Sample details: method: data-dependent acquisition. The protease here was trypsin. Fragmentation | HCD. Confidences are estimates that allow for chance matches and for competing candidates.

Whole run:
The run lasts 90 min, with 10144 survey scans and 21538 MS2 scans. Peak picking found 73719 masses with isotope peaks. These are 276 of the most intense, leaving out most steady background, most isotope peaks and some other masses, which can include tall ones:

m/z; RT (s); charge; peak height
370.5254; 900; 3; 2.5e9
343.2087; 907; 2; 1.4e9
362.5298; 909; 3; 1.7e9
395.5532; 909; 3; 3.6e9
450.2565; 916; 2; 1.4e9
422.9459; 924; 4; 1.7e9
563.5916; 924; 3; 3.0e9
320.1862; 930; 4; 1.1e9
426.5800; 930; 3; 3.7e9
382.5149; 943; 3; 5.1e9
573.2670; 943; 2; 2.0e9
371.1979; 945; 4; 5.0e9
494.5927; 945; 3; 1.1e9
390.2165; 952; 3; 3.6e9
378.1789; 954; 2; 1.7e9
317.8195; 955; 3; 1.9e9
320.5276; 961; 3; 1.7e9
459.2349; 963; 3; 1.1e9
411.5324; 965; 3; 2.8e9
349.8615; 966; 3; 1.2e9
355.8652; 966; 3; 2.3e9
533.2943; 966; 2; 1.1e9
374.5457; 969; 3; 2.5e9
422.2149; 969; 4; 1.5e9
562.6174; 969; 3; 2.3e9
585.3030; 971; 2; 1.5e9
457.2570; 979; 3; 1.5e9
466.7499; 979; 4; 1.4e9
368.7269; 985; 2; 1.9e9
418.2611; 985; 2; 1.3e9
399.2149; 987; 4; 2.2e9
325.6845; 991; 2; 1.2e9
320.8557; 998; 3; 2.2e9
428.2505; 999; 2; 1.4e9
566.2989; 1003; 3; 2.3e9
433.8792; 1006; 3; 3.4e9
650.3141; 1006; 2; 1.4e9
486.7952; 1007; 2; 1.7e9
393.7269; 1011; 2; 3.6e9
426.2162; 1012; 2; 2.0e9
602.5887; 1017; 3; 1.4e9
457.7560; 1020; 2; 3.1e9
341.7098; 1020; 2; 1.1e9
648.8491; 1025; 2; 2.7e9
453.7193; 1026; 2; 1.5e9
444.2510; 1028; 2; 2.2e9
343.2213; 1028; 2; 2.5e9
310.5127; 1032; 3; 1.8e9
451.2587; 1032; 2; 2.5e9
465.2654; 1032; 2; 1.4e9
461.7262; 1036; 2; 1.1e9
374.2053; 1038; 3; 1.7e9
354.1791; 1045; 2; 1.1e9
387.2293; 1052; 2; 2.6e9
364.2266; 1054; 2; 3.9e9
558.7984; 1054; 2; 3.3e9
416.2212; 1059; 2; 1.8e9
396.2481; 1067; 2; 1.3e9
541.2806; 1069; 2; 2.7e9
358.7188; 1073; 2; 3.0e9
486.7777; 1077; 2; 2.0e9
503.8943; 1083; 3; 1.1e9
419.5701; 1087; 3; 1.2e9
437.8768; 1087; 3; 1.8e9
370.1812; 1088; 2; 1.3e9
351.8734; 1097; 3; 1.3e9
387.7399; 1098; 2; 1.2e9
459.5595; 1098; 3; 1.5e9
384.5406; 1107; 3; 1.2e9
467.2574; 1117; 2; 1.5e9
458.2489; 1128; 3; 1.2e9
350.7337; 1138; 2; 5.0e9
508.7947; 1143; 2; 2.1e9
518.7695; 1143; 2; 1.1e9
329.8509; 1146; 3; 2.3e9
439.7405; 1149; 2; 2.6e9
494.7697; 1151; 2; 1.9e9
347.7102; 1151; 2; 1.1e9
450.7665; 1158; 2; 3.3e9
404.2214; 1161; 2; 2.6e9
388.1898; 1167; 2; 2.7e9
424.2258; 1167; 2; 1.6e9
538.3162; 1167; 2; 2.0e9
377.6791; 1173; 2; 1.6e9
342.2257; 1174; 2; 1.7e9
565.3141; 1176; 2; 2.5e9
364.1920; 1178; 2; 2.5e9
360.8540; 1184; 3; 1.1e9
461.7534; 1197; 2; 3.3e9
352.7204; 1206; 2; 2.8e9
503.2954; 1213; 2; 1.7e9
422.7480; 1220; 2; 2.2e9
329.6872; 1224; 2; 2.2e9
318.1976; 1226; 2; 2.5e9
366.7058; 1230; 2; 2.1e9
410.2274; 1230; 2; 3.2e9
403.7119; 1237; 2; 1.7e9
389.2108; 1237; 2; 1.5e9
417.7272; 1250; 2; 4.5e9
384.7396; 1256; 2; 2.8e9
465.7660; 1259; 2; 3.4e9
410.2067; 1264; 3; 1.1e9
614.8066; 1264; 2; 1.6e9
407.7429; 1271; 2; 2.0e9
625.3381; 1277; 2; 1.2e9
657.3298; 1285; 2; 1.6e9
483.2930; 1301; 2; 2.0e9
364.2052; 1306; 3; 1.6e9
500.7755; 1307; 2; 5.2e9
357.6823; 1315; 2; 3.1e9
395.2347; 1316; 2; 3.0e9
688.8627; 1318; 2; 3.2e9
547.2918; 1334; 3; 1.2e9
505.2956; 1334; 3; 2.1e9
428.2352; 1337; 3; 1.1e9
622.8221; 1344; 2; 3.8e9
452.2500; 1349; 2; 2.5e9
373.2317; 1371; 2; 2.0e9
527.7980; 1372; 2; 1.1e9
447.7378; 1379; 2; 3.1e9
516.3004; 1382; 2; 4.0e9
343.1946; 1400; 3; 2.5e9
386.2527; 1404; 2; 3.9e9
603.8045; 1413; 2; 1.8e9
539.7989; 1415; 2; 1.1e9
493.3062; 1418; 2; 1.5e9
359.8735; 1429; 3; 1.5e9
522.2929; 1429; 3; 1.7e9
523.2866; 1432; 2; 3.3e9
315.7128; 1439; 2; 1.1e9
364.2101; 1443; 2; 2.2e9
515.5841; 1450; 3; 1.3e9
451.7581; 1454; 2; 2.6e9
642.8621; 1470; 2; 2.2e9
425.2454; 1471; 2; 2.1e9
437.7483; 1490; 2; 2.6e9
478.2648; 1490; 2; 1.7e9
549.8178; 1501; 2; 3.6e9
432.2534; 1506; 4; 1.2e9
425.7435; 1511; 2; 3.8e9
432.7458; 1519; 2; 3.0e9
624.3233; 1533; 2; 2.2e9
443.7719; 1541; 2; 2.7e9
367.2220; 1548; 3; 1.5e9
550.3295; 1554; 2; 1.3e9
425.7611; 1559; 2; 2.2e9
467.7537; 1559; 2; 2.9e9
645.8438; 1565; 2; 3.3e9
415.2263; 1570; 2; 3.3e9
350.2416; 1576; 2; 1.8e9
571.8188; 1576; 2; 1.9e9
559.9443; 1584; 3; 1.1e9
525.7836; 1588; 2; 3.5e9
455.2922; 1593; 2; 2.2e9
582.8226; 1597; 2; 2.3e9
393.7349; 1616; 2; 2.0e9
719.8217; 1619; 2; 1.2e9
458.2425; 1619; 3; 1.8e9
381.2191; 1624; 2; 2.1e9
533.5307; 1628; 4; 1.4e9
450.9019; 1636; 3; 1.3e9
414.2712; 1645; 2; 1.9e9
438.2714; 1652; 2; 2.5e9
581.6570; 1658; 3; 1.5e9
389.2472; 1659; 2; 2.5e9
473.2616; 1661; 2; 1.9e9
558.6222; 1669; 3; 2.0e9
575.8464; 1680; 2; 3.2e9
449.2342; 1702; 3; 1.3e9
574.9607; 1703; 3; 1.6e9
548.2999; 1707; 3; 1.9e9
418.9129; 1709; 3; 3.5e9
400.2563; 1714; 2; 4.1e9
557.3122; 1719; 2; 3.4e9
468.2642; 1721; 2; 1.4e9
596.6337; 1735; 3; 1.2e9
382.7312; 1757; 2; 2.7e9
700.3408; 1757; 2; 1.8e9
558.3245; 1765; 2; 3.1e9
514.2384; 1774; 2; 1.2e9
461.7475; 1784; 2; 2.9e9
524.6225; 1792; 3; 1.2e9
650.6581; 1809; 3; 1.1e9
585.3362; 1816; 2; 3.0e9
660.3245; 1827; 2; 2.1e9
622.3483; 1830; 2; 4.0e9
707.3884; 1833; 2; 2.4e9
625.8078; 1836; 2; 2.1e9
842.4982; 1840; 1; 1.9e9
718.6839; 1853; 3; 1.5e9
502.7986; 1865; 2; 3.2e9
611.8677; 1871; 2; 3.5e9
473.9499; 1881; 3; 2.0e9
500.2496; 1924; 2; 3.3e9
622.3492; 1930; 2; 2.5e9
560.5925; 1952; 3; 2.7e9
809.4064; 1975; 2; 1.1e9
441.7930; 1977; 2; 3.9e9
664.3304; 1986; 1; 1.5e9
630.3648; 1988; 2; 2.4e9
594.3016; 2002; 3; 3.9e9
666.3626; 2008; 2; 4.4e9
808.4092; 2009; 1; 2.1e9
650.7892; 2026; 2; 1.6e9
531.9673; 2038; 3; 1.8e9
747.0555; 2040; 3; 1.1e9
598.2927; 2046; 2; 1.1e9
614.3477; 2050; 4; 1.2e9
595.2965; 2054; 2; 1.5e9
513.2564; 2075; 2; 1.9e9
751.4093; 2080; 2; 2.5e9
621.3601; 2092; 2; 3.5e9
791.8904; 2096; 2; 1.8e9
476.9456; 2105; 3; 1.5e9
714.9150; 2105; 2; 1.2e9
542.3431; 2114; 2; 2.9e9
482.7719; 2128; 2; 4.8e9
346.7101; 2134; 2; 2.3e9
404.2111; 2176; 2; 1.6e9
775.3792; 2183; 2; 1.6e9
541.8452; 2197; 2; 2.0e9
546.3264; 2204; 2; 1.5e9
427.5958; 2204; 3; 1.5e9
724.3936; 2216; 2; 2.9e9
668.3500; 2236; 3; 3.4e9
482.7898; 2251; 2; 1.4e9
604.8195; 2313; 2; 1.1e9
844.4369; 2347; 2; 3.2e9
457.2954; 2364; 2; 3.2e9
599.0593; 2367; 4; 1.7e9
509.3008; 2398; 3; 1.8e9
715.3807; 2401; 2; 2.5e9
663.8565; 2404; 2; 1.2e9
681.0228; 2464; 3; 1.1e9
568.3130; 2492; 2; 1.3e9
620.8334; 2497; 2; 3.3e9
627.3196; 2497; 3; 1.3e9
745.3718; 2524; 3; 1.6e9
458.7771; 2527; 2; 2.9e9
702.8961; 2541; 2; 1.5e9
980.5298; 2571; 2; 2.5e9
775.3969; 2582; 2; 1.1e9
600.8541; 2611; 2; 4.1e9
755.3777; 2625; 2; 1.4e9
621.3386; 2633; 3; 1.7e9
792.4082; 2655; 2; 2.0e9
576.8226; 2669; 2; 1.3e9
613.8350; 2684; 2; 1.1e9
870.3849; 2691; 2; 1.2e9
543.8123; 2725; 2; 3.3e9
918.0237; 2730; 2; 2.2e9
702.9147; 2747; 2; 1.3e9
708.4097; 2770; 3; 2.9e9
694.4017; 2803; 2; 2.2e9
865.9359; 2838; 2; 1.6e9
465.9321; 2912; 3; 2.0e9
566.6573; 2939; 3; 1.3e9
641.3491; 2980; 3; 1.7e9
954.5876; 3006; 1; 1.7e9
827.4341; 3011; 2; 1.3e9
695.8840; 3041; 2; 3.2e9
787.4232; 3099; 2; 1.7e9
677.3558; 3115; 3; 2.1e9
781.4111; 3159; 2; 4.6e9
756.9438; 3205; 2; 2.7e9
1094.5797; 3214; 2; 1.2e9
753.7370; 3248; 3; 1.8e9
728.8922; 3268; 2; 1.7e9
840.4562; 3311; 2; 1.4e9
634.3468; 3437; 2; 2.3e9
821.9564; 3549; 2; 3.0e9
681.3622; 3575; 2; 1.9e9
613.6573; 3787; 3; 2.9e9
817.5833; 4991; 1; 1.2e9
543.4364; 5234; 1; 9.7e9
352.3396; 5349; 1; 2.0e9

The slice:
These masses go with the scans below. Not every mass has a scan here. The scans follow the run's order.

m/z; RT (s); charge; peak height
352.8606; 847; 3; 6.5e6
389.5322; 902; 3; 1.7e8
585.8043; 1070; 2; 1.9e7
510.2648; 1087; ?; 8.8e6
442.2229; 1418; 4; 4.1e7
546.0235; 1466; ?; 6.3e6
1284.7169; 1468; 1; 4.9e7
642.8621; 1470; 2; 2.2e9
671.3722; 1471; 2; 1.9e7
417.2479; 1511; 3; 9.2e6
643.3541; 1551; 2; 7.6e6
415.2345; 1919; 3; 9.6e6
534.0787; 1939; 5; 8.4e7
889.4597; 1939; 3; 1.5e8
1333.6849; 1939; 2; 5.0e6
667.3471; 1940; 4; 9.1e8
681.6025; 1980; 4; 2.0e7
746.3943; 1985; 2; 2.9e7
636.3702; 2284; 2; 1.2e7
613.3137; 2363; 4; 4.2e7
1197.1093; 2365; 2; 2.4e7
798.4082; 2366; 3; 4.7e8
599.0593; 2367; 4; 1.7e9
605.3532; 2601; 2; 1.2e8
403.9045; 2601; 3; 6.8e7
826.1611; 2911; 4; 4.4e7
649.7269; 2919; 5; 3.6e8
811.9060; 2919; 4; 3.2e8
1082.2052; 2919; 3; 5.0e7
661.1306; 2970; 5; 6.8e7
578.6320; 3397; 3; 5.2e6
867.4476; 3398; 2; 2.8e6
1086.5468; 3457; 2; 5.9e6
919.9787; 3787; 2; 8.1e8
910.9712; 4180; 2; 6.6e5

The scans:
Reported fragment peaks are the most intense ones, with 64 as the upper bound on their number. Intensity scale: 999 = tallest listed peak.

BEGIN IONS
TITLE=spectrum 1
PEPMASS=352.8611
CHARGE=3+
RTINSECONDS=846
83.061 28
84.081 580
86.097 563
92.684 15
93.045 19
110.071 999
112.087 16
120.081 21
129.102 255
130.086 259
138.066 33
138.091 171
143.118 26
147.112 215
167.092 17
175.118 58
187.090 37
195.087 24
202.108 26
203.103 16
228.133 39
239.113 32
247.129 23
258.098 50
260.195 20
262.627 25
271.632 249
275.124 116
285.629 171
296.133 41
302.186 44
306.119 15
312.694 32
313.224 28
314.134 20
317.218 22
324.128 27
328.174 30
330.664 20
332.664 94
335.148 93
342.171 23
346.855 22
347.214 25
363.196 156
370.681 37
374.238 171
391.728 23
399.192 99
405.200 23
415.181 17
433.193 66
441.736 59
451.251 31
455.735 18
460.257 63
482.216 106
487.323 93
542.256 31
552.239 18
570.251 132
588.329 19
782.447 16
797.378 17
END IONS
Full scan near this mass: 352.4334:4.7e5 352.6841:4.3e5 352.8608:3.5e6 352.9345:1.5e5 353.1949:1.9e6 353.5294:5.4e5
Fragment matches: 147.112 y1 +K, 260.195 y2 +I, 317.218 y3 +G, 374.238 y4 +G, 487.323 y5 +I, 312.694 y6(2+) +H, 782.447 y8 +TG, 391.728 y8(2+), 460.257 y9(2+) +H, 275.124 b2 +HH, 138.066 b2(2+), 433.193 b4 +TG, 570.251 b5 +H, 285.629 b5(2+), 342.171 b6(2+) +I, 370.681 b7(2+) +G, 797.378 b8 +G, 399.192 b8(2+), 455.735 b9(2+) +I, 129.102 y1-H2O, 130.086 y1-NH3, 451.251 y9-H2O(2+), 415.181 b4-H2O, 552.239 b5-H2O, 247.129 a2, 405.200 a4, 542.256 a5, 346.855 p-H2O(3+), 167.092 internal-GH-CO, 195.087 internal-GH, 228.133 internal-IGG, 239.113 internal-HT, 296.133 internal-HTG, 84.081 imm K-NH3, 86.097 imm L/I, 110.071 imm H
Leading candidate: HHTGHIGGIK - 0.99

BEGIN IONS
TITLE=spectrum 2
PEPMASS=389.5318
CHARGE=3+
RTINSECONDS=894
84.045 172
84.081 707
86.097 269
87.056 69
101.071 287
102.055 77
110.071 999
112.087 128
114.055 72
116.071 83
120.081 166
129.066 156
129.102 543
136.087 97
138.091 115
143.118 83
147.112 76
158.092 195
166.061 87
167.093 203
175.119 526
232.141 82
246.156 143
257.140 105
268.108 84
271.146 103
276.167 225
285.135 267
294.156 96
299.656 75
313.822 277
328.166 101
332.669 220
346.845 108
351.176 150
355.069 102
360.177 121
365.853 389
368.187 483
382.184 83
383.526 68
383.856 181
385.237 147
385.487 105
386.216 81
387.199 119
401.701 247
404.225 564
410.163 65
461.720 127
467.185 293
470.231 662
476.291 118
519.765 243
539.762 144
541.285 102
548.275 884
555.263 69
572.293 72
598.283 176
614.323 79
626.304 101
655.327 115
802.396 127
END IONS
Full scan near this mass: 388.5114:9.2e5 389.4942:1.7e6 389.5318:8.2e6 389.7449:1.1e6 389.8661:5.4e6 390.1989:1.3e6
Fragment matches: -
Leading candidate: no confident match

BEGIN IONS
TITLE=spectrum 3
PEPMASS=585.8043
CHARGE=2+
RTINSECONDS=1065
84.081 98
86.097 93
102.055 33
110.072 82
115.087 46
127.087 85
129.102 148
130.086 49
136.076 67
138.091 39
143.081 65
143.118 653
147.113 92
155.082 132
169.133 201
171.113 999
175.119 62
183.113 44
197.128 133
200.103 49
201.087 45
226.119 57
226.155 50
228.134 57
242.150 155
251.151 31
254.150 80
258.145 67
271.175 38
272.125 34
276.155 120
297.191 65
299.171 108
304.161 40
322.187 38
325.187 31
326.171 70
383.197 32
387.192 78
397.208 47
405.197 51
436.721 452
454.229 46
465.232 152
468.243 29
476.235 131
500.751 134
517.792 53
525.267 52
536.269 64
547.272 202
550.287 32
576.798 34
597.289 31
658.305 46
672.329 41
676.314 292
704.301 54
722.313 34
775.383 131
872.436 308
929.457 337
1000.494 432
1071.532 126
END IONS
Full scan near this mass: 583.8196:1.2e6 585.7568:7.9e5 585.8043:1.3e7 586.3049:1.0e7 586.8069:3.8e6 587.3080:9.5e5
Fragment matches: 147.113 y1 +K, 276.155 y2 +E, 405.197 y3 +E, 476.235 y4 +A, 547.272 y5 +A, 676.314 y6 +E, 775.383 y7 +V, 872.436 y8 +P, 436.721 y8(2+), 929.457 y9 +G, 465.232 y9(2+), 1000.494 y10 +A, 500.751 y10(2+), 1071.532 y11 +A, 536.269 y11(2+), 171.113 b2 +VA, 242.150 b3 +A, 299.171 b4 +G, 129.102 y1-H2O, 130.086 y1-NH3, 258.145 y2-H2O, 387.192 y3-H2O, 658.305 y6-H2O, 143.118 a2, 271.175 a4, 576.798 p-H2O(2+), 115.087 internal-AA-CO, 127.087 internal-GP-CO, 143.081 internal-AA, 155.082 internal-GP, 169.133 internal-PV-CO, 197.128 internal-PV, 200.103 internal-AAG, 201.087 internal-EA, 226.119 internal-AGP, 254.150 internal-GPV, 272.125 internal-EAA, 325.187 internal-AGPV, 326.171 internal-PVE, 397.208 internal-PVEA, 468.243 internal-PVEAA, 597.289 internal-PVEAAE, 84.081 imm K-NH3, 102.055 imm E
Leading candidate: VAAGPVEAAEEK - 0.99

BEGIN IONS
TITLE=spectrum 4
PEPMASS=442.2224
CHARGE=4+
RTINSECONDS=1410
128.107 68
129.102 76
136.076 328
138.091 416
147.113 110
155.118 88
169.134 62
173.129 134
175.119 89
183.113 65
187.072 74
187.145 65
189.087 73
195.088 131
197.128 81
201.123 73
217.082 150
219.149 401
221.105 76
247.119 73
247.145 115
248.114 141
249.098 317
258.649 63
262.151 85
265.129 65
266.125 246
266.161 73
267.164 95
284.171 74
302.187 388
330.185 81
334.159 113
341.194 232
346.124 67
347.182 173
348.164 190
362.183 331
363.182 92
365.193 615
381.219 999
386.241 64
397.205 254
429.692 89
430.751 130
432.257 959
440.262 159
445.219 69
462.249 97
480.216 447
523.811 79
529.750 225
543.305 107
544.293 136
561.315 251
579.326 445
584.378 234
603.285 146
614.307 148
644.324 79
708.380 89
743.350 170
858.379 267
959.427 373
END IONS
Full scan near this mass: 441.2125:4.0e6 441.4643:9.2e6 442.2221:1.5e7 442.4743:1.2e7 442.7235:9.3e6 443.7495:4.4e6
Fragment matches: 147.113 y1 +K, 284.171 y2 +H, 341.194 y3 +G, 440.262 y4 +V, 959.427 y8, 480.216 y8(2+), 529.750 y9(2+) +V, 603.285 y10(2+) +F, 266.125 b2 +QH, 365.193 b3 +V, 462.249 b4 +P, 561.315 b5 +V, 708.380 b6 +F, 129.102 y1-H2O, 266.161 y2-H2O, 248.114 b2-H2O, 249.098 b2-NH3, 347.182 b3-H2O, 348.164 b3-NH3, 445.219 b4-NH3, 543.305 b5-H2O, 544.293 b5-NH3
Leading candidate: QHVPVFVSDEM(cam)VGHK - 0.45; QHVPVFVSDE(cam)MVGHK - 0.15; QHVPVFVSD(cam)EMVGHK - 0.15; something unlisted - 0.25
The site of the modification is ambiguous.

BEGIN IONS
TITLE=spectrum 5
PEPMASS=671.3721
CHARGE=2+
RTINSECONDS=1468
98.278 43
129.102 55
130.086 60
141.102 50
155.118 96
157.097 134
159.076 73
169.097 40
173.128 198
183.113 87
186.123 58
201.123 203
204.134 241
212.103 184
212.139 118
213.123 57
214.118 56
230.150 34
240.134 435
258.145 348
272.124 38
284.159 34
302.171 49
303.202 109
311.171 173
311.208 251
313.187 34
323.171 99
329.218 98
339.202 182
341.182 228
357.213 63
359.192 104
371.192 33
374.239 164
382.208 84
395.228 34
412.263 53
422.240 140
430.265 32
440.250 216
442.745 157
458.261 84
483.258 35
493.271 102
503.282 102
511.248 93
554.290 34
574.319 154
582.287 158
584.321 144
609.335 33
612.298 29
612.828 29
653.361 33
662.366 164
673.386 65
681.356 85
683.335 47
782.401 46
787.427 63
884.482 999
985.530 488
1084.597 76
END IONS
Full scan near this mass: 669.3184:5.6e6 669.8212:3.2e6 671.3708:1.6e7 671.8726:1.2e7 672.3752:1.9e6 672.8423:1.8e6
Fragment matches: -
Leading candidate: unidentified

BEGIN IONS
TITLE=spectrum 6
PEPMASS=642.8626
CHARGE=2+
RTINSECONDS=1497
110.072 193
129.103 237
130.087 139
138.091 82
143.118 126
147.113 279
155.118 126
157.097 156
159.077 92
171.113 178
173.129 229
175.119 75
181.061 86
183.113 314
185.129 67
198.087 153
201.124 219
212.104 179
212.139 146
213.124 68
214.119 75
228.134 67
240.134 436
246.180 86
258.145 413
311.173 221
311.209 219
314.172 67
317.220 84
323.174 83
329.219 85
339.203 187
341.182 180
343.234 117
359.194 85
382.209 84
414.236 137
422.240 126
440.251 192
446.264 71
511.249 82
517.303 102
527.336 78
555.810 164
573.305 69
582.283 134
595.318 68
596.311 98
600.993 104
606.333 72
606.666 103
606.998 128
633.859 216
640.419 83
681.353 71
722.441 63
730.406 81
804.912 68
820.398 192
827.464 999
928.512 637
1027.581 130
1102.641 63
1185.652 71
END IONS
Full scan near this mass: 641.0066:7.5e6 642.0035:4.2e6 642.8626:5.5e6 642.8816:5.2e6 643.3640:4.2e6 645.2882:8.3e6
Fragment matches: 147.113 y1 +K, 246.180 y2 +V, 317.220 y3 +A, 446.264 y4 +E, 517.303 y5 +A, 730.406 y7 +NV, 827.464 y8 +P, 414.236 y8(2+), 928.512 y9 +T, 1027.581 y10 +V, 1185.652 y12 +GT, 157.097 b2 +VG, 258.145 b3 +T, 130.087 y1-NH3, 555.810 y11-H2O(2+), 240.134 b3-H2O, 339.203 b4-H2O, 440.251 b5-H2O, 129.103 a2, 633.859 p-H2O(2+), 143.118 internal-VA-CO, 159.077 internal-GT, 171.113 internal-VA, 173.129 internal-TV-CO, 183.113 internal-TV-H2O, 201.124 internal-TV, 212.104 internal-PN, 214.119 internal-NV, 311.173 internal-PNV, 359.194 internal-GTVT, 382.209 internal-PNVA, 511.249 internal-PNVAE
Leading candidate: VGTVTPNVAEAVK - 0.99

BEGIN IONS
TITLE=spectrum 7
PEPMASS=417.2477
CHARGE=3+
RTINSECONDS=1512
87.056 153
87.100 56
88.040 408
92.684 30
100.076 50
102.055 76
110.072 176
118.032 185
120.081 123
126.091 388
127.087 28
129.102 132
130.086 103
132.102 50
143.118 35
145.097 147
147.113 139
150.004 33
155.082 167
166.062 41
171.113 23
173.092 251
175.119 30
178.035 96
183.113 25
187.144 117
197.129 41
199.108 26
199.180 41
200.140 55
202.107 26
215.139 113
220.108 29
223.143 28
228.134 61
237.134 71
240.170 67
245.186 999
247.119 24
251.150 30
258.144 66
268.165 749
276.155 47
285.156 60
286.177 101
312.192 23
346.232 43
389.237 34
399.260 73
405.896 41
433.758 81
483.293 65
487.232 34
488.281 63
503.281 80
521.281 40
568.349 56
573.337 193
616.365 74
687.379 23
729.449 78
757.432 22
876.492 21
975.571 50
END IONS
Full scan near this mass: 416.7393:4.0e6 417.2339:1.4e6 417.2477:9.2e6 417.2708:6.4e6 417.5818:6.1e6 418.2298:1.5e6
Fragment matches: 147.113 y1 +K, 276.155 y2 +E, 389.237 y3 +L, 503.281 y4 +N, 616.365 y5 +I, 729.449 y6 +I, 433.758 y7(2+) +H, 483.293 y8(2+) +V, 568.349 y9(2+) +K(ac), 285.156 b2 +NK(ac), 521.281 b4 +VH, 129.102 y1-H2O, 130.086 y1-NH3, 258.144 y2-H2O, 87.056 a1, 102.055 imm E, 110.072 imm H, 126.091 imm K(ac)-NH3, 143.118 imm K(ac)
Leading candidate: NK(ac)VHIINLEK - 0.90

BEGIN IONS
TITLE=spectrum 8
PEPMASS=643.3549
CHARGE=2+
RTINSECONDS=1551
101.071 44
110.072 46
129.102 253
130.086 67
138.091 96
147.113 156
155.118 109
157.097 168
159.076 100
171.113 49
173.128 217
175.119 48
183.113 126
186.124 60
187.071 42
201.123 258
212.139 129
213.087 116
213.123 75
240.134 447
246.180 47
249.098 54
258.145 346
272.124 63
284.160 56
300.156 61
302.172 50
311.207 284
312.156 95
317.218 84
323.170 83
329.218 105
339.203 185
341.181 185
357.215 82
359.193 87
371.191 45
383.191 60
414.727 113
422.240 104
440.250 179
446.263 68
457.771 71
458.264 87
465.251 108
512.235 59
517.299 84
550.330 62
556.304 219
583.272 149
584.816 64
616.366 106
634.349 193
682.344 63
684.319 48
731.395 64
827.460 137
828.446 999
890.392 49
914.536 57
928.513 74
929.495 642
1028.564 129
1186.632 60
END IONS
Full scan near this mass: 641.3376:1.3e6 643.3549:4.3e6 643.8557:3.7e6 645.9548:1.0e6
Relative to scan 6, the neutral mass is about 0.98 Da heavier. Shared peaks include that scan's b2, b3, y1, y2, y3, y4 and y5. Moved by the same mass, divided by the ion's charge: scan 6's y7 to 731.395, y8 to 828.446, y8(2+) to 414.727, y9 to 929.495, y10 to 1028.564.
Fragment matches: 147.113 y1 +K, 246.180 y2 +V, 317.218 y3 +A, 446.263 y4 +E, 517.299 y5 +A, 616.366 y6 +V, 731.395 y7 +N(deam), 828.446 y8 +P, 414.727 y8(2+), 929.495 y9 +T, 465.251 y9(2+), 1028.564 y10 +V, 1186.632 y12 +GT, 157.097 b2 +VG, 258.145 b3 +T, 357.215 b4 +V, 458.264 b5 +T, 130.086 y1-NH3, 556.304 y11-H2O(2+), 584.816 y12-H2O(2+), 240.134 b3-H2O, 339.203 b4-H2O, 440.250 b5-H2O, 129.102 a2, 329.218 a4, 634.349 p-H2O(2+), 159.076 internal-GT, 171.113 internal-VA, 173.128 internal-TV-CO, 183.113 internal-TV-H2O, 201.123 internal-TV, 213.087 internal-PN(deam), 272.124 internal-AEA, 284.160 internal-TVT-H2O, 300.156 internal-VAE, 302.172 internal-TVT, 312.156 internal-PN(deam)V, 359.193 internal-GTVT, 371.191 internal-VAEA, 383.191 internal-PN(deam)VA, 512.235 internal-PN(deam)VAE, 583.272 internal-PN(deam)VAEA
Leading candidate: VGTVTPN(deam)VAEAVK - 0.99

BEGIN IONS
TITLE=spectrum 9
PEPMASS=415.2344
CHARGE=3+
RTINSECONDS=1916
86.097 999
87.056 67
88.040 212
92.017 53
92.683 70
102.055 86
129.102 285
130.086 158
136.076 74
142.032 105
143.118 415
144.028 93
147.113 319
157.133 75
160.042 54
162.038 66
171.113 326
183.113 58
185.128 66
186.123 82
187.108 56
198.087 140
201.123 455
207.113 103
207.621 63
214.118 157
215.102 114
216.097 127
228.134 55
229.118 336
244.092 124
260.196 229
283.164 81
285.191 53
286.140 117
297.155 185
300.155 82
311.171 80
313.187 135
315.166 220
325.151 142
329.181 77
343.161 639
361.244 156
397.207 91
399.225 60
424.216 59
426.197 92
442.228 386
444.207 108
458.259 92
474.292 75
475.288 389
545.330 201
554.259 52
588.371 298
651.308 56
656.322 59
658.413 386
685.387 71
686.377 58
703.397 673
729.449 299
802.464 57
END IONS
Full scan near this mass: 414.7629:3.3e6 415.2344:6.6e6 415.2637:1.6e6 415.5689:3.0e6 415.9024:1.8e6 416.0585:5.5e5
Fragment matches: 147.113 y1 +K, 260.196 y2 +L, 361.244 y3 +T, 475.288 y4 +N, 588.371 y5 +L, 703.397 y6 +D, 802.464 y7 +V, 229.118 b2 +VE, 286.140 b3 +G, 343.161 b4 +G, 442.228 b5 +V, 656.322 b7 +VD, 129.102 y1-H2O, 130.086 y1-NH3, 458.259 y4-NH3, 685.387 y6-H2O, 686.377 y6-NH3, 325.151 b4-H2O, 424.216 b5-H2O, 201.123 a2, 315.166 a4, 187.108 internal-VD-CO, 198.087 internal-NT-H2O, 214.118 internal-GGV, 215.102 internal-VD, 216.097 internal-NT, 228.134 internal-LN, 244.092 internal-EGG, 311.171 internal-LNT-H2O, 313.187 internal-GGVV, 329.181 internal-LNT, 444.207 internal-DLNT, 86.097 imm L/I, 87.056 imm N, 88.040 imm D, 102.055 imm E
Leading candidate: VEGGVVDLNTLK - 0.99

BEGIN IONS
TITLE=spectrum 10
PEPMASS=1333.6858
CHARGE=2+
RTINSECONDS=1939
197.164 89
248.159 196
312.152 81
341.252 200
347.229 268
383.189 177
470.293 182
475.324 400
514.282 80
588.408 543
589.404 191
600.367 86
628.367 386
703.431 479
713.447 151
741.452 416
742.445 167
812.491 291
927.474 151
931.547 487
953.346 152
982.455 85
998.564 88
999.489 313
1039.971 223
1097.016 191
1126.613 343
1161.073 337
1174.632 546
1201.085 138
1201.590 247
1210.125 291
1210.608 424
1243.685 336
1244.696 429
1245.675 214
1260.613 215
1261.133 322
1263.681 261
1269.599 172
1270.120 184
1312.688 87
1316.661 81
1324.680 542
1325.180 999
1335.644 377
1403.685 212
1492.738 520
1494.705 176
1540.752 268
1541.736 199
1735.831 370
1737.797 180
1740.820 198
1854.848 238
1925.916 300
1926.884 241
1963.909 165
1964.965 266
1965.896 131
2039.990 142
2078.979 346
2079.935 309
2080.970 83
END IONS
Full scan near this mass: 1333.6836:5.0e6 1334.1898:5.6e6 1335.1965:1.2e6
Fragment matches: 248.159 y2 +TK, 347.229 y3 +V, 475.324 y4 +K, 588.408 y5 +L, 703.431 y6 +D, 931.547 y8 +ID, 1174.632 y11 +GAD, 1403.685 y13 +ND, 1540.752 y14 +H, 1740.820 y16 +AE, 1854.848 y17 +N, 1925.916 y18 +A, 341.252 b3 +KVL, 470.293 b4 +E, 628.367 b6 +SA, 741.452 b7 +I, 812.491 b8 +A, 1126.613 b11 +NAE, 1263.681 b12 +H, 1492.738 b14 +ND, 1735.831 b17 +GAD, 1963.909 b19 +ID, 982.455 b19(2+), 2078.979 b20 +D, 1039.971 b20(2+), 1210.125 b23(2+) +LKV, 1260.613 b24(2+) +T, 1261.133 y24-NH3(2+), 1245.675 b12-H2O, 1201.085 b23-H2O(2+), 1201.590 b23-NH3(2+), 600.367 a6, 1324.680 p-H2O(2+), 1325.180 p-NH3(2+)
Leading candidate: KVLESAIANAEHNDGADIDDLKVTK - 0.99

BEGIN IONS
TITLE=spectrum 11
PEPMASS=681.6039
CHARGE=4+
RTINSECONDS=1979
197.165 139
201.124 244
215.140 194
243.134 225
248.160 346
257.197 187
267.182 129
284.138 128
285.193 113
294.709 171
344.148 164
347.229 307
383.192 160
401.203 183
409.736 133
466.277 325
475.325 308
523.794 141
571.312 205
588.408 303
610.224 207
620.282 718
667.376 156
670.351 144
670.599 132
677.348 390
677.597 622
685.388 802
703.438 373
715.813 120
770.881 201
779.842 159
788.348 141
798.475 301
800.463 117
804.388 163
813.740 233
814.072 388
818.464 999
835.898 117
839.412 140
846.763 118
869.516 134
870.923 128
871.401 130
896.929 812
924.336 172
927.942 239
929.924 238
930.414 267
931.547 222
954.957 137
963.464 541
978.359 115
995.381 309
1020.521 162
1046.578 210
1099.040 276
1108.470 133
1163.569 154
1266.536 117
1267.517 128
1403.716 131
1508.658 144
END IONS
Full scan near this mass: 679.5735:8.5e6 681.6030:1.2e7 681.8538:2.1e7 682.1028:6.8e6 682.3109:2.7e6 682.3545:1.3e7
Relative to scan 10, the neutral mass is about 57.03 Da heavier. The peaks in common include scan 10's y2, y3, y4, y5, y6, y8 and y13. Moved by the same mass: scan 10's b6 to 685.388, b7 to 798.475, b8 to 869.516.
Fragment matches: 248.160 y2 +TK, 347.229 y3 +V, 475.325 y4 +K, 588.408 y5 +L, 294.709 y5(2+), 703.438 y6 +D, 818.464 y7 +D, 409.736 y7(2+), 931.547 y8 +I, 466.277 y8(2+), 1046.578 y9 +D, 523.794 y9(2+), 1403.716 y13, 770.881 y14(2+) +H, 870.923 y16(2+) +AE, 927.942 y17(2+) +N, 963.464 y18(2+) +A, 1099.040 y21(2+) +SAI, 1163.569 y22(2+) +E, 813.740 y23(3+) +L, 846.763 y24(3+) +V, 285.193 b2 +(cam)-KV, 685.388 b6, 798.475 b7 +I, 869.516 b8 +A, 839.412 b16(2+), 896.929 b17(2+) +D, 800.463 y7-H2O, 954.957 y18-NH3(2+), 267.182 b2-H2O, 667.376 b6-H2O, 257.197 a2, 677.348 p-NH3(4+), 201.124 internal-VT, 215.140 internal-LE-CO, 243.134 internal-LE, 344.148 internal-DID, 401.203 internal-LESA, 677.597 p-NH3(4+)+i, 814.072 y23(3+)+i
Leading candidate: (cam)-KVLESAIANAEHNDGADIDDLKVTK - 0.50; K(cam)VLESAIANAEHNDGADIDDLKVTK - 0.35; something unlisted - 0.15
The site of the modification is ambiguous.

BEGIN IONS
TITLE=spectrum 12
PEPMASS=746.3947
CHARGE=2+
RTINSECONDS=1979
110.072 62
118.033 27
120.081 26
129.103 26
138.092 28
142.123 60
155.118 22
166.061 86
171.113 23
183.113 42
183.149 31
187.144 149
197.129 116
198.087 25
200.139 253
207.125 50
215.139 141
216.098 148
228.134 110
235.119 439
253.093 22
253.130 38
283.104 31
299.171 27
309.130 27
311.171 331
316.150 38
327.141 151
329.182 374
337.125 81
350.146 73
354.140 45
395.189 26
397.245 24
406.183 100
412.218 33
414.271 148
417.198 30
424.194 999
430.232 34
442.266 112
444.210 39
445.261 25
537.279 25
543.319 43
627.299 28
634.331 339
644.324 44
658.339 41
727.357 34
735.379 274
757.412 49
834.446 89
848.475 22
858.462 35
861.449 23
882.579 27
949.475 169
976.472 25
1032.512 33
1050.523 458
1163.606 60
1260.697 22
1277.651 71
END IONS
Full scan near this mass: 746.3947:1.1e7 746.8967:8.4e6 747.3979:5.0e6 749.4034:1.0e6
Fragment matches: 327.141 y3 +HNG, 424.194 y4 +P, 537.279 y5 +I, 634.331 y6 +P, 735.379 y7 +T, 834.446 y8 +V, 949.475 y9 +D, 1050.523 y10 +T, 1163.606 y11 +I, 1277.651 y12 +N, 215.139 b2 +IT, 329.182 b3 +N, 442.266 b4 +I, 543.319 b5 +T, 658.339 b6 +D, 757.412 b7 +V, 858.462 b8 +T, 309.130 y3-H2O, 406.183 y4-H2O, 1032.512 y10-H2O, 197.129 b2-H2O, 311.171 b3-H2O, 187.144 a2, 414.271 a4, 198.087 internal-TN-H2O, 200.139 internal-NI-CO, 207.125 internal-PH-CO, 216.098 internal-TN, 228.134 internal-NI, 235.119 internal-PH, 316.150 internal-TDV, 417.198 internal-TDVT, 430.232 internal-TNIT, 444.210 internal-NITD, 110.072 imm H
Leading candidate: ITNITDVTPIPHNG - 0.99

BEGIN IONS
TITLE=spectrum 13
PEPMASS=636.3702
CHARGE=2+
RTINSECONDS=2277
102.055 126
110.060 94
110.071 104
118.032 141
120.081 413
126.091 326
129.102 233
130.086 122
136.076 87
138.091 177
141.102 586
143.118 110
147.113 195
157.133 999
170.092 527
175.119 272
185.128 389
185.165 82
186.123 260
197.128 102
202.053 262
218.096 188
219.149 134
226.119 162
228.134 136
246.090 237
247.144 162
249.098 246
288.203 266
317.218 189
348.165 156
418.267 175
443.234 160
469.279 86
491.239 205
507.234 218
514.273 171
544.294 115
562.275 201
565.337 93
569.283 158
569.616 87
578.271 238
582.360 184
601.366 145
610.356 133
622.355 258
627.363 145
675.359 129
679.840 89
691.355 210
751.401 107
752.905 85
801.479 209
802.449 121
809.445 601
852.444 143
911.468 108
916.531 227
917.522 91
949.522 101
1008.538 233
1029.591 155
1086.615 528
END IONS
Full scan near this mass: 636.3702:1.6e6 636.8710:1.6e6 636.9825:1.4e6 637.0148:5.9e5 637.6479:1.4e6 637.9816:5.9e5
Fragment matches: 175.119 y1 +R, 288.203 y2 +L, 601.366 y5 +LAE, 801.479 y7 +TV, 1029.591 y9 +ID, 1086.615 y10 +G, 226.119 b2-NH3, 627.363 p-H2O(2+), 102.055 imm E
Leading candidate: K(cam)GIDTVLAELR - 0.75; (cam)-KGIDTVLAELR - 0.15
The site of the modification is ambiguous.

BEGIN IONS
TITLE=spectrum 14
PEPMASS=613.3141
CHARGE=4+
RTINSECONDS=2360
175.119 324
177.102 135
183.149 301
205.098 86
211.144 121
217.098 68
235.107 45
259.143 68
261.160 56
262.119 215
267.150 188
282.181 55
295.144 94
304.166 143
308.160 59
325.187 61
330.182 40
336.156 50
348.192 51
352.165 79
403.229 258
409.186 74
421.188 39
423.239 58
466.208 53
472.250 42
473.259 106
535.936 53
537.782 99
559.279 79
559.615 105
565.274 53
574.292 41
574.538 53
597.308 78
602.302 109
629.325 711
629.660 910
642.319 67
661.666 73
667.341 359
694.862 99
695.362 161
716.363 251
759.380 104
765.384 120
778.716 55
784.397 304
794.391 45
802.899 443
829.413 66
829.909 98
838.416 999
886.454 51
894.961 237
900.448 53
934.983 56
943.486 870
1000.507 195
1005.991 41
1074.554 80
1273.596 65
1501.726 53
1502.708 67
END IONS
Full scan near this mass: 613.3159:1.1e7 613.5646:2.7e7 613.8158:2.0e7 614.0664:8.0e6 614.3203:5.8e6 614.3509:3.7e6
Fragment matches: 175.119 y1 +R, 403.229 y3 +LD, 473.259 y8(2+), 1074.554 y9 +E, 537.782 y9(2+), 602.302 y10(2+) +E, 694.862 y11(2+) +K(cam), 759.380 y12(2+) +E, 802.899 y13(2+) +S, 838.416 y14(2+) +A, 559.279 y14(3+), 894.961 y15(2+) +I, 943.486 y16(2+) +P, 629.325 y16(3+), 1000.507 y17(2+) +N, 667.341 y17(3+), 716.363 y18(3+) +F, 765.384 y19(3+) +F, 574.292 y19(4+), 784.397 y20(3+) +G, 304.166 b3 +VGF, 565.274 b5 +FN, 794.391 y13-NH3(2+), 829.909 y14-NH3(2+), 177.102 internal-GF-CO, 183.149 internal-PI-CO, 205.098 internal-GF, 211.144 internal-PI, 262.119 internal-FN, 267.150 internal-FF-CO, 282.181 internal-PIA, 295.144 internal-FF, 325.187 internal-NPI, 352.165 internal-GFF, 409.186 internal-FFN, 466.208 internal-GFFN, 559.615 y14(3+)+i, 574.538 y19(4+)+i, 629.660 y16(3+)+i, 695.362 y11(2+)+i
Leading candidate: VGFFNPIASEK(cam)EEGTRLDLDR - 0.80; VGFFNPIASE(cam)KEEGTRLDLDR - 0.05; something unlisted - 0.15
The site of the modification is ambiguous.

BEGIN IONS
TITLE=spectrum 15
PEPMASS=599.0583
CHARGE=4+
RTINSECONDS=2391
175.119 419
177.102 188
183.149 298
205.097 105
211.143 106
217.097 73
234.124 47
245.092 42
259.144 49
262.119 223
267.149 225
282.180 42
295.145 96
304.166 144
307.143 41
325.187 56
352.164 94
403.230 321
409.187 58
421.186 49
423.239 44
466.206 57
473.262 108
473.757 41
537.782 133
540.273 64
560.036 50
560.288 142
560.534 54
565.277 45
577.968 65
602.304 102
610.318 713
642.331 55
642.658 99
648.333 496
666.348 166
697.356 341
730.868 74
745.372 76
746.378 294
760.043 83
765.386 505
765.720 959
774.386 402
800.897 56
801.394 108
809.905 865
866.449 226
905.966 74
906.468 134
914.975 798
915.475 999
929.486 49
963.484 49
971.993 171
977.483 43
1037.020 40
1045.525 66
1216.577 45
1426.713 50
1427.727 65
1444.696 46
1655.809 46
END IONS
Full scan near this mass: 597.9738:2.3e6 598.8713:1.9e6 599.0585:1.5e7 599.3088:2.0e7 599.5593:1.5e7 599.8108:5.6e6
Fragment matches: 175.119 y1 +R, 403.230 y3 +LD, 473.262 y8(2+), 537.782 y9(2+) +E, 602.304 y10(2+) +E, 666.348 y11(2+) +K, 730.868 y12(2+) +E, 774.386 y13(2+) +S, 809.905 y14(2+) +A, 540.273 y14(3+), 866.449 y15(2+) +I, 577.968 y15(3+), 914.975 y16(2+) +P, 610.318 y16(3+), 971.993 y17(2+) +N, 648.333 y17(3+), 1045.525 y18(2+) +F, 697.356 y18(3+), 746.378 y19(3+) +F, 560.036 y19(4+), 765.386 y20(3+) +G, 304.166 b3 +VGF, 565.277 b5 +FN, 800.897 y14-H2O(2+), 801.394 y14-NH3(2+), 905.966 y16-H2O(2+), 906.468 y16-NH3(2+), 963.484 y17-NH3(2+), 1037.020 y18-NH3(2+), 915.475 b9-H2O, 929.486 b17-H2O(2+), 177.102 internal-GF-CO, 183.149 internal-PI-CO, 205.097 internal-GF, 211.143 internal-PI, 234.124 internal-FN-CO, 262.119 internal-FN, 267.149 internal-FF-CO, 282.180 internal-PIA, 295.145 internal-FF, 325.187 internal-NPI, 352.164 internal-GFF, 409.187 internal-FFN, 466.206 internal-GFFN, 765.720 y20(3+)+i
Leading candidate: VGFFNPIASEKEEGTRLDLDR - 0.99

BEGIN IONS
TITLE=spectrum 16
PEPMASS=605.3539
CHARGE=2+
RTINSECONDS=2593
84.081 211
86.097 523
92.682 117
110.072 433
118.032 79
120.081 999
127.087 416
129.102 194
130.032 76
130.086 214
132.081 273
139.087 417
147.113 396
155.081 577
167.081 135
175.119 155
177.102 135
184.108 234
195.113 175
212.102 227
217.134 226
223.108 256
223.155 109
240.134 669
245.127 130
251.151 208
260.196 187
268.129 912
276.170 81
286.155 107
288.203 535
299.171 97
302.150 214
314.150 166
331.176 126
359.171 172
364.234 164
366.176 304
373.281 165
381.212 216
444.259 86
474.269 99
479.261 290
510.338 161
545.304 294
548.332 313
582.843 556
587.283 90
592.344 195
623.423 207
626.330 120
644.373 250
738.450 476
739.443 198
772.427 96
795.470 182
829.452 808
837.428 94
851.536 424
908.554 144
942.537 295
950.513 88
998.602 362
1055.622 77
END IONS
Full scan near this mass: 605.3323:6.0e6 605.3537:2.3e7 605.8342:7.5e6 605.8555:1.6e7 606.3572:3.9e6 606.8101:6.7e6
Fragment matches: 147.113 y1 +K, 260.196 y2 +L, 373.281 y3 +L, 510.338 y4 +H, 623.423 y5 +L, 738.450 y6 +D, 851.536 y7 +I, 998.602 y8 +F, 548.332 y9(2+) +P, 212.102 b2 +(cam)-GP, 359.171 b3 +F, 587.283 b5 +ID, 837.428 b7 +LH, 950.513 b8 +L, 129.102 y1-H2O, 130.086 y1-NH3, 184.108 a2, 331.176 a3, 364.234 internal-LHL, 366.176 internal-DLH, 479.261 internal-IDLH, 84.081 imm K-NH3, 86.097 imm L/I, 110.072 imm H, 120.081 imm F
Leading candidate: (cam)-GPFIDLHLLK - 0.85; something unlisted - 0.15

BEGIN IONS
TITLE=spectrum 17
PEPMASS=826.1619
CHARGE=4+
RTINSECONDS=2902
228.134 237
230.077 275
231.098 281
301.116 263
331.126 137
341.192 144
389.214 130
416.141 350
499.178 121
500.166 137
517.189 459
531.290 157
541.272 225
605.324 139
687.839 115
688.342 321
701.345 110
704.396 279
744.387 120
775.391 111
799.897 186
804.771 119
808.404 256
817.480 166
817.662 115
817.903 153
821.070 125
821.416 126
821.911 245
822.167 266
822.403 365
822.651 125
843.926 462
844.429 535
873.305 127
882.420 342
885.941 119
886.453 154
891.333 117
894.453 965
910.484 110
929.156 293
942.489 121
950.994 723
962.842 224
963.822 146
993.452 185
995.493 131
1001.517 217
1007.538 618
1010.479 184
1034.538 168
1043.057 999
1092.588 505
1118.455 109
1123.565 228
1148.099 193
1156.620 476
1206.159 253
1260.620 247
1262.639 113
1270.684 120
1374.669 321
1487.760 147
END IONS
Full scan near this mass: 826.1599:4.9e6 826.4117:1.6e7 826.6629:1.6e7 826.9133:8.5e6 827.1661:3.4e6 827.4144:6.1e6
Fragment matches: 341.192 y2 +H(cam)K, 541.272 y4 +AE, 688.342 y5 +F, 882.420 y7 +GH, 1010.479 y8 +Q, 1123.565 y9 +L, 1260.620 y10 +H, 1374.669 y11 +N, 687.839 y11(2+), 1487.760 y12 +I, 744.387 y12(2+), 808.404 y13(2+) +Q, 843.926 y14(2+) +A, 894.453 y15(2+) +T, 950.994 y16(2+) +L, 1007.538 y17(2+) +L, 1043.057 y18(2+) +A, 1092.588 y19(2+) +V, 1156.620 y20(2+) +Q, 1206.159 y21(2+) +V, 1270.684 y22(2+) +E, 929.156 y25(3+) +GST, 962.842 y26(3+) +T, 301.116 b3 +DAN, 416.141 b4 +D, 517.189 b5 +T, 891.333 b9, 1118.455 b11 +VQ, 993.452 y8-NH3, 799.897 y13-NH3(2+), 885.941 y15-NH3(2+), 942.489 y16-NH3(2+), 1034.538 y18-NH3(2+), 1148.099 y20-NH3(2+), 499.178 b5-H2O, 500.166 b5-NH3, 821.911 p-NH3(4+), 228.134 internal-VQ, 230.077 internal-ND, 231.098 internal-TE, 331.126 internal-NDT, 822.167 p-NH3(4+)+i, 844.429 y14(2+)+i
Leading candidate: DANDTGSTEVQVALLTAQINHLQGHFAEH(cam)K - 0.65; something unlisted - 0.35

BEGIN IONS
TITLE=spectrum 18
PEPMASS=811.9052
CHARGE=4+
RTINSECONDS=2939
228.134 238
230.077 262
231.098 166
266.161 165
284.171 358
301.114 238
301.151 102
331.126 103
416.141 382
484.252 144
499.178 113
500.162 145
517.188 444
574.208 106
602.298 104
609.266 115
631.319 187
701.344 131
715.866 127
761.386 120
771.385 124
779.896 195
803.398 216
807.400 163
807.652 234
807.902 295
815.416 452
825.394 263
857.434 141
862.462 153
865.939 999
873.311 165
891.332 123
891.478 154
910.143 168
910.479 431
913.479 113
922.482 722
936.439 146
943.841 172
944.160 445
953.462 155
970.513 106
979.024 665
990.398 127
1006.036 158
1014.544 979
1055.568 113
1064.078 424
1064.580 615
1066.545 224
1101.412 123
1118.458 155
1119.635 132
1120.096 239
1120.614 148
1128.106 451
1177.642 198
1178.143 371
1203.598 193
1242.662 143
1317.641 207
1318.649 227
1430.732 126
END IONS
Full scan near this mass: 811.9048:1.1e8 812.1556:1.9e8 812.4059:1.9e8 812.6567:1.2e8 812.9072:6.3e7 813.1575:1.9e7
Fragment matches: 284.171 y2 +HK, 484.252 y4 +AE, 631.319 y5 +F, 825.394 y7 +GH, 953.462 y8 +Q, 1066.545 y9 +L, 1203.598 y10 +H, 602.298 y10(2+), 1317.641 y11 +N, 1430.732 y12 +I, 715.866 y12(2+), 779.896 y13(2+) +Q, 815.416 y14(2+) +A, 865.939 y15(2+) +T, 922.482 y16(2+) +L, 979.024 y17(2+) +L, 1014.544 y18(2+) +A, 1064.078 y19(2+) +V, 1128.106 y20(2+) +Q, 1177.642 y21(2+) +V, 910.143 y25(3+), 301.114 b3 +DAN, 416.141 b4 +D, 517.188 b5 +T, 574.208 b6 +G, 891.332 b9 +STE, 990.398 b10 +V, 1118.458 b11 +Q, 266.161 y2-H2O, 936.439 y8-NH3, 771.385 y13-NH3(2+), 857.434 y15-NH3(2+), 913.479 y16-H2O(2+), 970.513 y17-NH3(2+), 1006.036 y18-NH3(2+), 1055.568 y19-NH3(2+), 499.178 b5-H2O, 500.162 b5-NH3, 807.400 p-H2O(4+), 807.652 p-NH3(4+), 228.134 internal-VQ, 230.077 internal-ND, 231.098 internal-TE, 301.151 internal-TAQ, 331.126 internal-NDT, 807.902 p-NH3(4+)+i, 910.479 y25(3+)+i, 1064.580 y19(2+)+i, 1178.143 y21(2+)+i, 1318.649 y11+i
Leading candidate: DANDTGSTEVQVALLTAQINHLQGHFAEHK - 0.99

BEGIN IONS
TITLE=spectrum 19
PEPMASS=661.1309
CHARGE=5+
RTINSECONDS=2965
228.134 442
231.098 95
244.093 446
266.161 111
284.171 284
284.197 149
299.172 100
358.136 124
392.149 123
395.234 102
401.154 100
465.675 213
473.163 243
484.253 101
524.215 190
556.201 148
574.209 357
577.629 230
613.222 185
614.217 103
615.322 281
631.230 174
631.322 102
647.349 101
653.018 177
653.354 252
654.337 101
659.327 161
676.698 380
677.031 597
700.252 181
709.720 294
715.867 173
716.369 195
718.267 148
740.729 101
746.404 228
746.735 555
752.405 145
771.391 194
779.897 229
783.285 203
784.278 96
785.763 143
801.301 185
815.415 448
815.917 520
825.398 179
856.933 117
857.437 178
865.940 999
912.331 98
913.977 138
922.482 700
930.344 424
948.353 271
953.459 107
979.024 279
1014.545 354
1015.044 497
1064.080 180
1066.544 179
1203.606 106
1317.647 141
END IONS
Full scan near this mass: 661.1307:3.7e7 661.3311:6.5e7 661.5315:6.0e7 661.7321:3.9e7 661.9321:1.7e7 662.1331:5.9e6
Against scan 18, the neutral mass is about 57.03 Da heavier. Recurring here: scan 18's y12(2+), y13(2+), y14(2+), y15(2+), y16(2+), y17(2+), y18(2+) and y19(2+). Shifted by that mass: that scan's b3 to 358.136, b4 to 473.163, b5 to 574.209, b6 to 631.230, b9 to 948.353.
Fragment matches: 284.171 y2 +HK, 484.253 y4 +AE, 631.322 y5 +F, 825.398 y7 +GH, 953.459 y8 +Q, 1066.544 y9 +L, 1203.606 y10 +H, 1317.647 y11 +N, 659.327 y11(2+), 715.867 y12(2+) +I, 779.897 y13(2+) +Q, 815.415 y14(2+) +A, 865.940 y15(2+) +T, 577.629 y15(3+), 922.482 y16(2+) +L, 615.322 y16(3+), 979.024 y17(2+) +L, 653.018 y17(3+), 1014.545 y18(2+) +A, 676.698 y18(3+), 1064.080 y19(2+) +V, 709.720 y19(3+), 752.405 y20(3+) +Q, 244.093 b2 +(cam)-DA, 358.136 b3 +N, 473.163 b4 +D, 574.209 b5 +T, 631.230 b6 +G, 718.267 b7 +S, 948.353 b9 +TE, 266.161 y2-H2O, 771.391 y13-NH3(2+), 856.933 y15-H2O(2+), 913.977 y16-NH3(2+), 556.201 b5-H2O, 613.222 b6-H2O, 700.252 b7-H2O, 801.301 b8-H2O, 930.344 b9-H2O, 228.134 internal-VQ, 231.098 internal-TE, 284.197 internal-VAL, 299.172 internal-QVA, 653.354 y17(3+)+i, 677.031 y18(3+)+i, 716.369 y12(2+)+i, 815.917 y14(2+)+i, 857.437 y15-H2O(2+)+i, 1015.044 y18(2+)+i
Leading candidate: (cam)-DANDTGSTEVQVALLTAQINHLQGHFAEHK - 0.70; something unlisted - 0.30

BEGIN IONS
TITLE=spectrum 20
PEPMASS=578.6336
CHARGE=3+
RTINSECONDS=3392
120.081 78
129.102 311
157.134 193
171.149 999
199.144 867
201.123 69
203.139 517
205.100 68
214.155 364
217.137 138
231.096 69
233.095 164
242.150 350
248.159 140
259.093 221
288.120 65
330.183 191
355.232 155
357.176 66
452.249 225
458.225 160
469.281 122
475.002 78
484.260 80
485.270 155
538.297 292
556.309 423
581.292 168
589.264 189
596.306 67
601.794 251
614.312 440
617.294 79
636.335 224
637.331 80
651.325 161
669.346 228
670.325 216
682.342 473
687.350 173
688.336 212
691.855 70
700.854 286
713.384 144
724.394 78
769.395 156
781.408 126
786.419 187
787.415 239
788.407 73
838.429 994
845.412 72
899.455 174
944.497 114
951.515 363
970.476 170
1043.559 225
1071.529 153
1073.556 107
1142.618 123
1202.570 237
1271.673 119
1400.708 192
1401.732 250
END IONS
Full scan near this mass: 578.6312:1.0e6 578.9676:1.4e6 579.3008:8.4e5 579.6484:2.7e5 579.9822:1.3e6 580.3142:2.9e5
Fragment matches: 203.139 y2 +LA, 199.144 b2 +VV, 330.183 b3 +M, 617.294 b6 +TAD, 688.336 b7 +A, 787.415 b8 +V, 1043.559 b10 +KQ, 1142.618 b11 +V, 1271.673 b12 +E, 636.335 b12(2+), 1400.708 b13 +E, 700.854 b13(2+), 484.260 b5-H2O, 670.325 b7-H2O, 769.395 b8-H2O, 691.855 b13-H2O(2+), 171.149 a2, 288.120 internal-TAD, 357.176 internal-QVE, 485.270 internal-KQVE
Leading candidate: VVMTADAVKQVEEMLA - 0.99

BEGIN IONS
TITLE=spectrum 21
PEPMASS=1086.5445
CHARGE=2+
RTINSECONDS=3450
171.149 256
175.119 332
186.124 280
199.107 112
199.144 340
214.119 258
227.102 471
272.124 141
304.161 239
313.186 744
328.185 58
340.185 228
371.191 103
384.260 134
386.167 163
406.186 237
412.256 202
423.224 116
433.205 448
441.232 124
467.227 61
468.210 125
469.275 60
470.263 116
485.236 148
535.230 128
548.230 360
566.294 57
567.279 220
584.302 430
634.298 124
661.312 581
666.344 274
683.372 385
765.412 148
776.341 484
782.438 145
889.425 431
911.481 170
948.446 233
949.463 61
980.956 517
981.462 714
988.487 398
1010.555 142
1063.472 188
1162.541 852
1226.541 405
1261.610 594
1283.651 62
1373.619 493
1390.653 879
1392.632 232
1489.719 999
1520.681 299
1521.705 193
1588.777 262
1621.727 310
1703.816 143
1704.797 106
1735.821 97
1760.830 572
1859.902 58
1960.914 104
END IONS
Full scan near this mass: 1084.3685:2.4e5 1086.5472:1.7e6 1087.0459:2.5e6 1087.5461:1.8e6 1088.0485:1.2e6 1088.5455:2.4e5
Fragment matches: 175.119 y1 +R, 304.161 y2 +E, 433.205 y3 +E, 548.230 y4 +D, 661.312 y5 +I, 776.341 y6 +D, 889.425 y7 +L, 988.487 y8 +V, 199.144 b2 +VV, 1283.651 b12, 171.149 a2, 328.185 internal-VVE
Leading candidate: VVTVN(-nh3)DVVEVM(ox)VLDIDEER - 0.65; something unlisted - 0.35

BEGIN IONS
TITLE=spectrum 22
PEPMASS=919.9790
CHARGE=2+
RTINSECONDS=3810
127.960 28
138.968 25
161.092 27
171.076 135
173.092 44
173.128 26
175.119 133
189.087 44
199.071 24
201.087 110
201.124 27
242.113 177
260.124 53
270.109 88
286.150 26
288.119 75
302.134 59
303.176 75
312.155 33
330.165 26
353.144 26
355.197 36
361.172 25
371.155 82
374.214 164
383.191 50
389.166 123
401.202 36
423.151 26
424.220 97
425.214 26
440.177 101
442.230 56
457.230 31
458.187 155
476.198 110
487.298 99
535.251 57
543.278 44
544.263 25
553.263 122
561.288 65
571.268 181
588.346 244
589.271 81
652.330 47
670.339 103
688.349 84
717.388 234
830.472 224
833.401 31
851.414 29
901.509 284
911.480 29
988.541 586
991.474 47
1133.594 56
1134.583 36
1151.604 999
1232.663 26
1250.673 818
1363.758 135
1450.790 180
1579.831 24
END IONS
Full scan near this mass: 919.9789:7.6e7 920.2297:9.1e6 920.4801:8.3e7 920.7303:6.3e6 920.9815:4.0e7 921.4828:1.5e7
Fragment matches: 175.119 y1 +R, 303.176 y2 +Q, 374.214 y3 +A, 487.298 y4 +L, 588.346 y5 +T, 717.388 y6 +E, 830.472 y7 +L, 901.509 y8 +A, 988.541 y9 +S, 1151.604 y10 +Y, 1250.673 y11 +V, 1363.758 y12 +I, 1450.790 y13 +S, 1579.831 y14 +E, 189.087 b2 +ST, 260.124 b3 +A, 389.166 b4 +E, 476.198 b5 +S, 688.349 b7 +IV, 851.414 b8 +Y, 286.150 y2-NH3, 1133.594 y10-H2O, 1134.583 y10-NH3, 1232.663 y11-H2O, 171.076 b2-H2O, 242.113 b3-H2O, 371.155 b4-H2O, 458.187 b5-H2O, 571.268 b6-H2O, 670.339 b7-H2O, 833.401 b8-H2O, 991.474 b10-H2O, 161.092 a2, 361.172 a4, 173.092 internal-TA, 173.128 internal-SI-CO, 201.087 internal-AE, 201.124 internal-SI, 270.109 internal-AES-H2O, 288.119 internal-AES, 302.134 internal-TAE, 312.155 internal-ESI-H2O, 330.165 internal-ESI, 401.202 internal-AESI
Leading candidate: STAESIVYSALETLAQR - 0.99

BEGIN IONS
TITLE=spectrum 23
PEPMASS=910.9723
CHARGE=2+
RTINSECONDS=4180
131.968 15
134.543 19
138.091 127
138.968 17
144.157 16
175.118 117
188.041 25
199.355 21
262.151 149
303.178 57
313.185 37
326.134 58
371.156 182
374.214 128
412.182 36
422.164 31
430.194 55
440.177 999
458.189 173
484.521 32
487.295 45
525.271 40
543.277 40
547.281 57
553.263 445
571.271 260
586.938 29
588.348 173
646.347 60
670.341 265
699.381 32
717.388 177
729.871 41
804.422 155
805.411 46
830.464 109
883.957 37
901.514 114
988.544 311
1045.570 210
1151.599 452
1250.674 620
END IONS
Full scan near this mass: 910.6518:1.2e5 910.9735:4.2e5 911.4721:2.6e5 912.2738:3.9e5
Fragment matches: 175.118 y1 +R, 303.178 y2 +Q, 374.214 y3 +A, 487.295 y4 +L, 588.348 y5 +T, 717.388 y6 +E, 830.464 y7 +L, 901.514 y8 +A, 988.544 y9 +S, 1151.599 y10 +Y, 1250.674 y11 +V, 371.156 b4, 458.189 b5 +S, 571.271 b6 +I, 670.341 b7 +V, 699.381 y6-H2O, 440.177 b5-H2O, 553.263 b6-H2O, 430.194 a5, 543.277 a6, 313.185 internal-LAQ
Leading candidate: ST(-h2o)AESIVYSALETLAQR - 0.35; STAE(-h2o)SIVYSALETLAQR - 0.30; S(-h2o)TAESIVYSALETLAQR - 0.20; something unlisted - 0.15
The site of the modification is ambiguous.

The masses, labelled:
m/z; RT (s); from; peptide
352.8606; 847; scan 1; HHTGHIGGIK
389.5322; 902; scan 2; unassigned
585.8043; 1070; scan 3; VAAGPVEAAEEK
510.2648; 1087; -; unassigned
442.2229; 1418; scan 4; QHVPVFVSDEM(cam)VGHK (only a guess)
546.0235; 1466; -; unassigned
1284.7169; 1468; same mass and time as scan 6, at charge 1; VGTVTPNVAEAVK
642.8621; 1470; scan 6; VGTVTPNVAEAVK
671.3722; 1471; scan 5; unassigned
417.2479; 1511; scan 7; NK(ac)VHIINLEK
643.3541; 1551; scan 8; VGTVTPN(deam)VAEAVK
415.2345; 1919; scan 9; VEGGVVDLNTLK
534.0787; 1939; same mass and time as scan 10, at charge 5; KVLESAIANAEHNDGADIDDLKVTK
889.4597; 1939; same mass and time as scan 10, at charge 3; KVLESAIANAEHNDGADIDDLKVTK
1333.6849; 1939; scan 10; KVLESAIANAEHNDGADIDDLKVTK
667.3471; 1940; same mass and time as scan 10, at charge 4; KVLESAIANAEHNDGADIDDLKVTK
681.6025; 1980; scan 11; (cam)-KVLESAIANAEHNDGADIDDLKVTK (site uncertain)
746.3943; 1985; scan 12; ITNITDVTPIPHNG
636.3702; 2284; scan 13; K(cam)GIDTVLAELR (site uncertain)
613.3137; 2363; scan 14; VGFFNPIASEK(cam)EEGTRLDLDR (site uncertain)
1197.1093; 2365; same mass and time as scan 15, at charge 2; VGFFNPIASEKEEGTRLDLDR
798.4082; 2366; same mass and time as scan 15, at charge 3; VGFFNPIASEKEEGTRLDLDR
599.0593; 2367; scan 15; VGFFNPIASEKEEGTRLDLDR
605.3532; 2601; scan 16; (cam)-GPFIDLHLLK
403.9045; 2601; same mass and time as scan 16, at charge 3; (cam)-GPFIDLHLLK
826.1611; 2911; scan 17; DANDTGSTEVQVALLTAQINHLQGHFAEH(cam)K (uncertain)
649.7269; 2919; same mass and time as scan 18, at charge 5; DANDTGSTEVQVALLTAQINHLQGHFAEHK
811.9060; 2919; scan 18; DANDTGSTEVQVALLTAQINHLQGHFAEHK
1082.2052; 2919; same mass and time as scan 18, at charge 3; DANDTGSTEVQVALLTAQINHLQGHFAEHK
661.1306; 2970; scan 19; (cam)-DANDTGSTEVQVALLTAQINHLQGHFAEHK (uncertain)
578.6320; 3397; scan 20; VVMTADAVKQVEEMLA
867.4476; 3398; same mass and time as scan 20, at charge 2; VVMTADAVKQVEEMLA
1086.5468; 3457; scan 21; VVTVN(-nh3)DVVEVM(ox)VLDIDEER (uncertain)
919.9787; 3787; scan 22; STAESIVYSALETLAQR
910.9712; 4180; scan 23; ST(-h2o)AESIVYSALETLAQR (site uncertain)